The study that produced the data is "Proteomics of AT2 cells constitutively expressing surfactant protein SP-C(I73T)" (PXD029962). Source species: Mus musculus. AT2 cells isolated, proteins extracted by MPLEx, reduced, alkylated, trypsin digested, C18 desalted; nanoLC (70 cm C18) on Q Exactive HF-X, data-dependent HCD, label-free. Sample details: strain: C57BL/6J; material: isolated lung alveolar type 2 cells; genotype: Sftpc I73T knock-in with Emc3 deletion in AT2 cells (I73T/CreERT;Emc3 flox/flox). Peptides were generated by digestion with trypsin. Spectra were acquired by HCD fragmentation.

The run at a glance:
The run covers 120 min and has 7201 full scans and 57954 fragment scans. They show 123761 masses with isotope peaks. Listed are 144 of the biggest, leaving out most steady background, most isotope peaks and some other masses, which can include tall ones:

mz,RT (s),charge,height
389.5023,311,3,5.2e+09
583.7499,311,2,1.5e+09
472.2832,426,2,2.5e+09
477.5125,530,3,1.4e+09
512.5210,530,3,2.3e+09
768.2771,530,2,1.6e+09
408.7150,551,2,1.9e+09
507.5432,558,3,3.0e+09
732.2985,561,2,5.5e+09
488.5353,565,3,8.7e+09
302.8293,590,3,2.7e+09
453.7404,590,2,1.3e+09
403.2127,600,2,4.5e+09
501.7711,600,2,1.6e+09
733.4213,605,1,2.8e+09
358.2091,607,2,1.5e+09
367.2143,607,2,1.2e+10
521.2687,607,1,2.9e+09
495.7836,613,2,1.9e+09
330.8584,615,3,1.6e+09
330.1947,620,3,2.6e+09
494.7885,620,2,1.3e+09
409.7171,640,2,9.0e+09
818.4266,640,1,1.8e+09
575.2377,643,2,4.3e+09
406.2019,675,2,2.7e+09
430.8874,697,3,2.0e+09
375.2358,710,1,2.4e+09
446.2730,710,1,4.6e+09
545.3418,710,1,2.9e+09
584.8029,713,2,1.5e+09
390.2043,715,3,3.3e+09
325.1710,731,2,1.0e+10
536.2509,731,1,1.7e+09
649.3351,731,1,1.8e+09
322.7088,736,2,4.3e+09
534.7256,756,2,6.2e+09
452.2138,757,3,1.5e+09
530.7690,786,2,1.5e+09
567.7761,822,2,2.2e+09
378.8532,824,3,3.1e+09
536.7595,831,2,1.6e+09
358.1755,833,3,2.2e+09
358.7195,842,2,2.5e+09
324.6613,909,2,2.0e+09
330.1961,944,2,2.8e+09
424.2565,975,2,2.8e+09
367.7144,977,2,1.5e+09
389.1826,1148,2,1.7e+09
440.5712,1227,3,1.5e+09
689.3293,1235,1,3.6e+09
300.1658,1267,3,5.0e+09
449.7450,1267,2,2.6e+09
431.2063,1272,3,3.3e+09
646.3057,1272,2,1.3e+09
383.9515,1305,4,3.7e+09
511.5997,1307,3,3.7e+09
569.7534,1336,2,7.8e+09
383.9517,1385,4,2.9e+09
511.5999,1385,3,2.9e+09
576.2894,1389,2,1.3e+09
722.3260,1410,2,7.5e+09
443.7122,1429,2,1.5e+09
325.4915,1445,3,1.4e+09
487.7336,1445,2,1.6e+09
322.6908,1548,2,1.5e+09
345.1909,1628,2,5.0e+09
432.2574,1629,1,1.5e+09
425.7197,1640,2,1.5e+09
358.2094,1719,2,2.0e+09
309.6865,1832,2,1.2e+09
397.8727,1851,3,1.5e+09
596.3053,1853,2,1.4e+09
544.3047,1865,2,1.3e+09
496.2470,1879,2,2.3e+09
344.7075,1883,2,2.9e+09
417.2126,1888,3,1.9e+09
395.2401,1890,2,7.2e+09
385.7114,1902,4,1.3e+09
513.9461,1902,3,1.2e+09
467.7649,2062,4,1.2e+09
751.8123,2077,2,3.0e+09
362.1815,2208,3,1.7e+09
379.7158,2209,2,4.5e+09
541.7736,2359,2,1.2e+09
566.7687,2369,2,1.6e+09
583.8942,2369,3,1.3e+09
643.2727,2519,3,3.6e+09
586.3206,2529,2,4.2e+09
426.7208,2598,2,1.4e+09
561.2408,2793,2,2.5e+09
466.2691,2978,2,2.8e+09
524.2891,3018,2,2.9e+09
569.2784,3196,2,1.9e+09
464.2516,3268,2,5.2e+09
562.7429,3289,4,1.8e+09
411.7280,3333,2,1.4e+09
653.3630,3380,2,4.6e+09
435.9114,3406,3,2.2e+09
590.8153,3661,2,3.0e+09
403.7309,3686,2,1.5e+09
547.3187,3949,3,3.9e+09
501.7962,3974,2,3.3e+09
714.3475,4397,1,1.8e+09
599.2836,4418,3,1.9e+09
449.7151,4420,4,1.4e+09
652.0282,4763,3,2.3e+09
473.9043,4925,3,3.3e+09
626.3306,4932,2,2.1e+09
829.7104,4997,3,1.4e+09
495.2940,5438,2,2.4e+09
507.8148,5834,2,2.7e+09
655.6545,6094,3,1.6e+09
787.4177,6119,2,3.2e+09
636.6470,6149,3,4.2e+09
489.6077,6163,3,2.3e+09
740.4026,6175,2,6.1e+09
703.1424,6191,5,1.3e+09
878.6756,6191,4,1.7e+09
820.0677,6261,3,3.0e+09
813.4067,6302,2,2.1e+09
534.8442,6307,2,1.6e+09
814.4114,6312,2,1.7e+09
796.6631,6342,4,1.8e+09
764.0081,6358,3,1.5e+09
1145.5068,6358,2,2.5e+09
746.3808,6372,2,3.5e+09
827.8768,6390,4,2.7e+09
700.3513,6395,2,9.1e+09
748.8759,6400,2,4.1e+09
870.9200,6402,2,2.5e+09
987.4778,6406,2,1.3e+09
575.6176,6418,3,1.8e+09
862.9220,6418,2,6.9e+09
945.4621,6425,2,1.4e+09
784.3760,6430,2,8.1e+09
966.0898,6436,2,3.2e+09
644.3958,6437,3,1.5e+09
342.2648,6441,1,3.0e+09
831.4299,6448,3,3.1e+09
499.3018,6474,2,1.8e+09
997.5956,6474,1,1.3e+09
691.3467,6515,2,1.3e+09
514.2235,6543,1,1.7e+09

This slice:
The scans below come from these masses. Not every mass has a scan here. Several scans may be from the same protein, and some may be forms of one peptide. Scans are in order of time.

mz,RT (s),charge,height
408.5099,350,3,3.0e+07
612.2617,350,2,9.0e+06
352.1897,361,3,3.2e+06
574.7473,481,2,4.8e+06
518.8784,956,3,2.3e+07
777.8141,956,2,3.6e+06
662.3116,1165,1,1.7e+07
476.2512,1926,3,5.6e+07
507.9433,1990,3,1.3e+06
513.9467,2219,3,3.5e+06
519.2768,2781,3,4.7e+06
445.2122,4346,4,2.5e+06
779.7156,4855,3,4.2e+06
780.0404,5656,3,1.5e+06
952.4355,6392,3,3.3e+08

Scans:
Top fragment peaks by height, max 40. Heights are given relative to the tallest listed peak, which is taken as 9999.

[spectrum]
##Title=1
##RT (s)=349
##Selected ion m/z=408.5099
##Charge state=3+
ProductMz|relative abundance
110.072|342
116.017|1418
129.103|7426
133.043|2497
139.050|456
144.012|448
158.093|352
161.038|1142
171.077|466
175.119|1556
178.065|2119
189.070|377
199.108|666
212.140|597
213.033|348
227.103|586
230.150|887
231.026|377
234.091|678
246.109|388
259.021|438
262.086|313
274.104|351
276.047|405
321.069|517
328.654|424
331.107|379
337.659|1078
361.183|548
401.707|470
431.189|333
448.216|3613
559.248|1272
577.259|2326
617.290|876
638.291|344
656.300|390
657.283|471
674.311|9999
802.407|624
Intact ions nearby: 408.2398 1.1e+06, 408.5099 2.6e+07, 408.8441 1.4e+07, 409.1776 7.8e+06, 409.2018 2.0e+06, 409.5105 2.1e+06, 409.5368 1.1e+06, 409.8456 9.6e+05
Peak identities: a1 (133.043) | y1-NH3 (158.093) | y1 (175.119) | internal-PE-CO (199.108) | internal-TK-H2O (212.140) | internal-PE (227.103) | internal-TK (230.150) | internal-C[+57.0215]T-CO (234.091) | internal-SE[+57.0215]-CO (246.109) | internal-C[+57.0215]T (262.086) | internal-SE[+57.0215] (274.104) | b2 (321.069) | y5-H2O 2+ (328.654) | y5 2+ (337.659) | y2 (361.183) | y6 2+ (401.707) | y3-NH3 (431.189) | y3 (448.216) | y4-H2O (559.248) | y4 (577.259) | y5-H2O (656.300) | y5-NH3 (657.283) | y5 (674.311) | y6 (802.407)
Top candidate: C[+57.0215]C[+57.0215]TKPESE[+57.0215]R [probable]
Protein: Albumin (ALB, P02769, Bos taurus), a common contaminant

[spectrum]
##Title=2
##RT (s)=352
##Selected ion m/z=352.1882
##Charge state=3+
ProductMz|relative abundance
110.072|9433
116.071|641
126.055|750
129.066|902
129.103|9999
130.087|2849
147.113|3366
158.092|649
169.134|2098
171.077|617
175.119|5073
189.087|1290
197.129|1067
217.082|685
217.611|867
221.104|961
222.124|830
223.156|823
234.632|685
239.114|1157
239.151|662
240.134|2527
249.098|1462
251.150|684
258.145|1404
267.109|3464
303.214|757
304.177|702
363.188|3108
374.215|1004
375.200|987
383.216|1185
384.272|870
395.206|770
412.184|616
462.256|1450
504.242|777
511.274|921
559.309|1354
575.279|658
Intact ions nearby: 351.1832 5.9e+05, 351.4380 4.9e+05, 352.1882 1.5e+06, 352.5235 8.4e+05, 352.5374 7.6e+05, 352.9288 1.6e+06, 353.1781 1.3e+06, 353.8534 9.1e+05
Peak identities: imm H (110.072) | y1-H2O (129.103) | y1-NH3 (130.087) | y1 (147.113) | internal-PV-CO (169.134) | internal-SE-CO (189.087) | internal-PV (197.129) | internal-SE (217.082) | a2 (239.114) | b2-H2O (249.098) | y2-H2O (258.145) | b2 (267.109) | y3 (363.188) | b3 (395.206) | y4 (462.256) | y5 (559.309)
Top candidate: HEKTPVSEK [probable]
Protein: Albumin (ALB, P02769, Bos taurus), a common contaminant

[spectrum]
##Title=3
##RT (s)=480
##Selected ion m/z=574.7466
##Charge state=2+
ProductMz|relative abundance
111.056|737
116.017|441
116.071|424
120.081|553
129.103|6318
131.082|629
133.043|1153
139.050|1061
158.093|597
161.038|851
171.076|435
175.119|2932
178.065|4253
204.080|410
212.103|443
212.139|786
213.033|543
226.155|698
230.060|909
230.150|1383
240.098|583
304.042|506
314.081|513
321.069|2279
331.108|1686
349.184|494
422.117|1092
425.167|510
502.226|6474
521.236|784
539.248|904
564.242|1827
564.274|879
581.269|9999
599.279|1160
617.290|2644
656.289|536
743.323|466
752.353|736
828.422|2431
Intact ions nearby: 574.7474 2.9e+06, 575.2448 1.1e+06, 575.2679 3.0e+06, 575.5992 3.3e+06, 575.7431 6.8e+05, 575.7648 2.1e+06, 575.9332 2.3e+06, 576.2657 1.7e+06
Peak identities: a1 (133.043) | y1-NH3 (158.093) | y1 (175.119) | b2 (321.069) | y4-H2O (502.226) | y5-H2O (599.279) | y5 (617.290) | y7 (828.422)
Top candidate: C[+57.0215]C[+57.0215]T[-18.0106]KPESER [unlikely] or C[+57.0215]C[+57.0215]TKPES[-18.0106]ER [unlikely] or C[+57.0215]C[+57.0215]TKPE[-18.0106]SER [unlikely] or C[+57.0215]C[+57.0215]TKPESE[-18.0106]R [unlikely]
The site of the modification is ambiguous.
Protein: Albumin (ALB, P02769, Bos taurus), a common contaminant

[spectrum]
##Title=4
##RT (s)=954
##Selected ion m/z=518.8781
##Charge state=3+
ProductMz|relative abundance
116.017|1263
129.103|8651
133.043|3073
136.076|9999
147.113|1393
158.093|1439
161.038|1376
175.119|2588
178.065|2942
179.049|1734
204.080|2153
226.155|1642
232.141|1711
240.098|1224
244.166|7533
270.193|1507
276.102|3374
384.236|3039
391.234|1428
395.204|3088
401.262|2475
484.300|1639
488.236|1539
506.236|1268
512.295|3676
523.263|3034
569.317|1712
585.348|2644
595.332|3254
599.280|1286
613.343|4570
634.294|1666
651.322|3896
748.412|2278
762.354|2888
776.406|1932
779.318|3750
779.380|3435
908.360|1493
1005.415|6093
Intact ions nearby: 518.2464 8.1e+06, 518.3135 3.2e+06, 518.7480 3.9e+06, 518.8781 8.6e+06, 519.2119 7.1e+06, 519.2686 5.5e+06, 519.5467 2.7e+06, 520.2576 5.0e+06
Against scan 1, this peptide measures about 331.10 Da heavier. Shifted by that mass: that scan's y3 to 779.318 (y6 here), y4 to 908.360 (y7 here), y5 to 1005.415 (y8 here).
Peak identities: a1 (133.043) | y1-H2O (161.038) | y1 (179.049) | y2 (276.102) | y6 (779.318) | y7 (908.360) | y8 (1005.415)
Top candidate: C[+57.0215]C[+57.0215]TKPESERMPC[+57.0215] [probable]
Protein: Albumin (ALB, P02769, Bos taurus), a common contaminant

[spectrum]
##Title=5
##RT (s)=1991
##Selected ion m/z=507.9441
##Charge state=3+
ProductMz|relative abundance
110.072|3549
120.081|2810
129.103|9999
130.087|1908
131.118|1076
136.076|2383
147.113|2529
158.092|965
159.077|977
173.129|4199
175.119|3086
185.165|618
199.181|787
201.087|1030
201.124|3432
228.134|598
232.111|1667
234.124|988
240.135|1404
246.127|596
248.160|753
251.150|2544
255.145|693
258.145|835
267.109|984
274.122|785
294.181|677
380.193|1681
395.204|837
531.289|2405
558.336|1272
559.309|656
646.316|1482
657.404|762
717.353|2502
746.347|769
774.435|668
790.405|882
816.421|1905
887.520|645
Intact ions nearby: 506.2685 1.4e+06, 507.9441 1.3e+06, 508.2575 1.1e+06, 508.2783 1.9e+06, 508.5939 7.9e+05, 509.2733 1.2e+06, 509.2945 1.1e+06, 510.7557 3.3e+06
Peak identities: imm H (110.072) | y1-H2O (129.103) | y1-NH3 (130.087) | y1 (147.113) | a2 (246.127) | y2-H2O (258.145) | b2 (274.122) | y5 (559.309)
Top candidate: LC[+57.0215]VLHEKT[-18.0106]PVSEK [unlikely] or LC[+57.0215]VLHE[-18.0106]KTPVSEK [unlikely]
The site of the modification is ambiguous.
Protein: Albumin (ALB, P02769, Bos taurus), a common contaminant, if the peptide is right

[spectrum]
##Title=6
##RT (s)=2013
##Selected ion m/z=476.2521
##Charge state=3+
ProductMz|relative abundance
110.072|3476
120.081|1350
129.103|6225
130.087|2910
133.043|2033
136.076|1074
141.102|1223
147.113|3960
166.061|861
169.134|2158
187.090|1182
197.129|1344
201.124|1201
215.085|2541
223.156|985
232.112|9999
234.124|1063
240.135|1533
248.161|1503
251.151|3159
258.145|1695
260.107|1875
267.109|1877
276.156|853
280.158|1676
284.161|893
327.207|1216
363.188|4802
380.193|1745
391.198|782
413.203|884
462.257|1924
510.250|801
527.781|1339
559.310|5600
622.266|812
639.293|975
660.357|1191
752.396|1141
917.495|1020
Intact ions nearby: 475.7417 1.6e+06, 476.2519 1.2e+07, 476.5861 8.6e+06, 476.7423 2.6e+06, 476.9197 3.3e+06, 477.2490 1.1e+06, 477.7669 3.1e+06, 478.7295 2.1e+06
Against scan 2, this peptide measures about 372.19 Da heavier. Recurring here: that scan's y1, y3, y4 and y5. Moved by the same mass: that scan's b2 to 639.293 (b5 here).
Peak identities: imm H (110.072) | y1-H2O (129.103) | y1-NH3 (130.087) | a1 (133.043) | y1 (147.113) | internal-PV-CO (169.134) | internal-PV (197.129) | internal-LH-CO (223.156) | a2 (232.112) | internal-LH (251.151) | y2-H2O (258.145) | b2 (260.107) | internal-HE (267.109) | y2 (276.156) | y5 2+ (280.158) | internal-PVS (284.161) | y3 (363.188) | internal-LHE (380.193) | internal-PVSE (413.203) | y4 (462.257) | b4 (510.250) | y9 2+ (527.781) | y5 (559.310) | b5 (639.293) | y6 (660.357) | y8 (917.495)
Top candidate: C[+57.0215]VLHEKTPVSEK [confident]
Protein: Albumin (ALB, P02769, Bos taurus), a common contaminant

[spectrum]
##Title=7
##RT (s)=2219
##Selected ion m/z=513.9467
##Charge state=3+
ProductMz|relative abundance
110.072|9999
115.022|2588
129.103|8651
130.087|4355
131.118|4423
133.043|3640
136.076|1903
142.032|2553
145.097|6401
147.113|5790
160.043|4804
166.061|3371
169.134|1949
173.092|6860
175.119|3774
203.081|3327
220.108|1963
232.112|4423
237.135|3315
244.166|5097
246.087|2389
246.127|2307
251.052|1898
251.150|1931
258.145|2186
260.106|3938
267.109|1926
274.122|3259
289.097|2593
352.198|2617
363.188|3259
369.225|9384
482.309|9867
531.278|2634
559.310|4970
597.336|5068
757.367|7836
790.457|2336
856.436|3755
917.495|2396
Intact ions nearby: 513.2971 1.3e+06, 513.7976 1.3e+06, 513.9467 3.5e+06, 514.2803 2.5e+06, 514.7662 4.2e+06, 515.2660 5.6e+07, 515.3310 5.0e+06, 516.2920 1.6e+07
Compared with scan 6, this peptide measures about 113.08 Da heavier. Shared peaks include that scan's y1, y3, y5 and y8.
Peak identities: imm H (110.072) | y1-H2O (129.103) | y1-NH3 (130.087) | imm C(cam) (133.043) | y1 (147.113) | y3-H2O 2+ (173.092) | a2 (246.127) | y2-H2O (258.145) | b2 (274.122) | y3 (363.188) | b9-NH3 2+ (531.278) | y5 (559.310) | y8 (917.495)
Top candidate: LC[+57.0215]VLHEKTPVSEK [probable]
Protein: Albumin (ALB, P02769, Bos taurus), a common contaminant
Looks chimeric with: TAVC[+57.0215]DIPPR, 2+, precursor 514.77. Ions: y1 (175.119) | y3 (369.225) | y4 (482.309) | y5 (597.336) | y6 (757.367) | y7 (856.436)

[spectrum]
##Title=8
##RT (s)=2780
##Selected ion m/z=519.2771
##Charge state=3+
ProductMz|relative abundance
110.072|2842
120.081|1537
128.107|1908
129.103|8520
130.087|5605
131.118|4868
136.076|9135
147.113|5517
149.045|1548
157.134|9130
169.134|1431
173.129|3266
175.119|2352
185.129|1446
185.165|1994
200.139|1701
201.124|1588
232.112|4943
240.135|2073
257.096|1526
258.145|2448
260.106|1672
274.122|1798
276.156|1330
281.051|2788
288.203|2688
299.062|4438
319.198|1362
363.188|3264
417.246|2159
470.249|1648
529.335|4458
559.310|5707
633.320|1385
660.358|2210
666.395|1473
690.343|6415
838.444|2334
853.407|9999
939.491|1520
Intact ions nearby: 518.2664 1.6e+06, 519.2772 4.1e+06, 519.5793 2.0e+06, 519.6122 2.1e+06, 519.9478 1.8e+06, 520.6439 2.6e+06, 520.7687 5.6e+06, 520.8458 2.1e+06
Against scan 7, this peptide measures about 15.99 Da heavier. The peaks in common include scan 7's b2, y1, y3 and y5.
Peak identities: imm H (110.072) | y1-H2O (129.103) | y1-NH3 (130.087) | y1 (147.113) | y2-H2O (258.145) | b2 (274.122) | y2 (276.156) | y3 (363.188) | y5 (559.310) | y6 (660.358)
Top candidate: LC[+57.0215]VLH[+15.9949]EKTPVSEK [likely]
Protein: Albumin (ALB, P02769, Bos taurus), a common contaminant, if the peptide is right

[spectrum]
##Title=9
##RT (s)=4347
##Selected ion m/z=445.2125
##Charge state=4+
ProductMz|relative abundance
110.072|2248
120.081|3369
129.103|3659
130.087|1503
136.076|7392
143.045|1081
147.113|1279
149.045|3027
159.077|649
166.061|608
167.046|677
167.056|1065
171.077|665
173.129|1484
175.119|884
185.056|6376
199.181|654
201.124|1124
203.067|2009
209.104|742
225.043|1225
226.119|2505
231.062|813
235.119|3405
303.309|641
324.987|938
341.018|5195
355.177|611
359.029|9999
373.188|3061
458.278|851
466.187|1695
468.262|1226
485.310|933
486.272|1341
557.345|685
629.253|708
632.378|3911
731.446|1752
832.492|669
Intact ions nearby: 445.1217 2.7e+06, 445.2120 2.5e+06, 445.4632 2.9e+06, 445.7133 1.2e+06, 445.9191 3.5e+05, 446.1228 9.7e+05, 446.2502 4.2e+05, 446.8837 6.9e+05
Peak identities: imm H (110.072) | imm F (120.081) | y1-H2O (129.103) | y1-NH3 (130.087) | imm Y (136.076) | y1 (147.113) | a2 (203.067) | b2 (231.062) | internal-FD[-18.0106]K (373.188) | internal-PHAC[+57.0215] (466.187) | y4 (485.310) | internal-FD[-18.0106]KL (486.272) | internal-PHAC[+57.0215]Y (629.253) | y5 (632.378) | y6 (731.446) | y7 (832.492)
Top candidate: DDPHAC[+57.0215]YSTVFD[-18.0106]KLK [possible]
Protein: Albumin (ALB, P02769, Bos taurus), a common contaminant, if the peptide is right

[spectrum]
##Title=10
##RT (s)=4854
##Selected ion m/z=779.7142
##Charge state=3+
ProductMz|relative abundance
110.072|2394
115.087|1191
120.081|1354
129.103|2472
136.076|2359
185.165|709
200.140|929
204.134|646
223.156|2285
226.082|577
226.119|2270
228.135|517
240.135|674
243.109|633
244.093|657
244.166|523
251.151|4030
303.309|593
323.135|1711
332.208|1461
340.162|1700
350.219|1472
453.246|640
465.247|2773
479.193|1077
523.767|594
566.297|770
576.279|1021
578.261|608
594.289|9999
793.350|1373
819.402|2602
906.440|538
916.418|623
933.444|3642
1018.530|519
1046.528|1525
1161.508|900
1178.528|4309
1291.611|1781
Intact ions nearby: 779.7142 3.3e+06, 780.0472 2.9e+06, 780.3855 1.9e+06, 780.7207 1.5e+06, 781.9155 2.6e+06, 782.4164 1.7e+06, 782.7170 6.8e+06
Peak identities: imm H (110.072) | imm F (120.081) | y1-H2O (129.103) | internal-NL-CO (200.140) | a2 (223.156) | internal-PQ (226.119) | internal-NL (228.135) | y2-H2O (240.135) | internal-QN (243.109) | internal-DQ (244.093) | b2 (251.151) | b3-H2O (332.208) | internal-PQN (340.162) | b3 (350.219) | internal-PQNL (453.246) | b4 (465.247) | b9 2+ (523.767) | a5 (566.297) | b5-H2O (576.279) | b5 (594.289) | b7 (819.402) | b8-NH3 (916.418) | b8 (933.444) | a9 (1018.530) | b9 (1046.528) | y9-NH3 (1161.508) | y9 (1178.528) | y10 (1291.611)
Top candidate: HLVDEPQNLIKQNC[+57.0215]DQFE[-18.0106]K [unlikely]
Protein: Albumin (ALB, P02769, Bos taurus), a common contaminant, if the peptide is right

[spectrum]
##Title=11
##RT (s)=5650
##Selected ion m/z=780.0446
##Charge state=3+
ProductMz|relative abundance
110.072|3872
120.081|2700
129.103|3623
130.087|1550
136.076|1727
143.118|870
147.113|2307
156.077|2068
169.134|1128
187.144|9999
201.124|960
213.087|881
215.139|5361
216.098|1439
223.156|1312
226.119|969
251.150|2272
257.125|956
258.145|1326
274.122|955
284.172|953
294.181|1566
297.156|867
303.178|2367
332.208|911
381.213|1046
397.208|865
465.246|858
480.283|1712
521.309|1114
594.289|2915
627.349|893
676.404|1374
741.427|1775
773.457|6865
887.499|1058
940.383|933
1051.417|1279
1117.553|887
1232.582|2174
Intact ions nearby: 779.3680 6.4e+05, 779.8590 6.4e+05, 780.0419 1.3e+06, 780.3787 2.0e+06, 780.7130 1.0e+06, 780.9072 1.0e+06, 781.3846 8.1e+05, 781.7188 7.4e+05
Peak identities: imm H (110.072) | imm F (120.081) | y1-H2O (129.103) | y1-NH3 (130.087) | y1 (147.113) | a2 (223.156) | b2 (251.150) | y2-H2O (258.145) | b3-H2O (332.208) | b4 (465.246) | b5 (594.289) | y7 (940.383) | y8 (1051.417)
Top candidate: HLVDEPQNLIKQ[-17.0265]NC[+57.0215]DQFEK [unlikely] or HLVDEPQN[-17.0265]LIKQNC[+57.0215]DQFEK [unlikely] or HLVDEPQ[-17.0265]NLIKQNC[+57.0215]DQFEK [unlikely]
The site of the modification is ambiguous.
Protein: Albumin (ALB, P02769, Bos taurus), a common contaminant, if the peptide is right

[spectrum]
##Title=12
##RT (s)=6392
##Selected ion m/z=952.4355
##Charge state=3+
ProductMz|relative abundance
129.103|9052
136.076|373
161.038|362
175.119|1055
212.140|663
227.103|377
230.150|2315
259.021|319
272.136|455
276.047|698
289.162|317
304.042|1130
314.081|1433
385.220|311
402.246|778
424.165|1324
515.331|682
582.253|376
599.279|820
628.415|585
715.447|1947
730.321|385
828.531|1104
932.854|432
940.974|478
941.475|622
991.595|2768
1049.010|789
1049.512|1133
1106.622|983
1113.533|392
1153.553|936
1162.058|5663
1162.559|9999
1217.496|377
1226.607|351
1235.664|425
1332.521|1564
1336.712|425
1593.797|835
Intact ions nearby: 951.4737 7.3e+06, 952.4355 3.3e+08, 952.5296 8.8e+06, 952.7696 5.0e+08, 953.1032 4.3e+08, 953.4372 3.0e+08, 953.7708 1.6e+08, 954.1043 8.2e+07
Peak identities: no assignments
Top candidate: unidentified

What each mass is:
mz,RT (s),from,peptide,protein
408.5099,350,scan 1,C[+57.0215]C[+57.0215]TKPESE[+57.0215]R,"ALB of Bos taurus, a contaminant"
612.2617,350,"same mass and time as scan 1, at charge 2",C[+57.0215]C[+57.0215]TKPESE[+57.0215]R,"ALB of Bos taurus, a contaminant"
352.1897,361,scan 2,HEKTPVSEK,"ALB of Bos taurus, a contaminant"
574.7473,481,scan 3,C[+57.0215]C[+57.0215]T[-18.0106]KPESER (site uncertain),"ALB of Bos taurus, a contaminant"
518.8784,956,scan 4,C[+57.0215]C[+57.0215]TKPESERMPC[+57.0215],"ALB of Bos taurus, a contaminant"
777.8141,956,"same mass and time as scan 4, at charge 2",C[+57.0215]C[+57.0215]TKPESERMPC[+57.0215],"ALB of Bos taurus, a contaminant"
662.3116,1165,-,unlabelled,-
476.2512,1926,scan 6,C[+57.0215]VLHEKTPVSEK,"ALB of Bos taurus, a contaminant"
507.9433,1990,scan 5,LC[+57.0215]VLHEKT[-18.0106]PVSEK (only a guess),"ALB of Bos taurus, a contaminant, if the peptide is right"
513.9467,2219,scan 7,LC[+57.0215]VLHEKTPVSEK,"ALB of Bos taurus, a contaminant"
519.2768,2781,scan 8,LC[+57.0215]VLH[+15.9949]EKTPVSEK (uncertain),"ALB of Bos taurus, a contaminant, if the peptide is right"
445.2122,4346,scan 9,DDPHAC[+57.0215]YSTVFD[-18.0106]KLK (only a guess),"ALB of Bos taurus, a contaminant, if the peptide is right"
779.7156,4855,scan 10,HLVDEPQNLIKQNC[+57.0215]DQFE[-18.0106]K (only a guess),"ALB of Bos taurus, a contaminant, if the peptide is right"
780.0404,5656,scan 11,HLVDEPQNLIKQ[-17.0265]NC[+57.0215]DQFEK (only a guess),"ALB of Bos taurus, a contaminant, if the peptide is right"
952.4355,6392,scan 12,unlabelled,-

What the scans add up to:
- Scans 1, 2, 3, 4, 6 and 7: 5 peptides of Albumin (ALB, P02769, Bos taurus), a common contaminant. These scans cover residues 460-471 and 483-495 of its 607 residues. Scans 5, 8, 9, 10 and 11 may belong here too.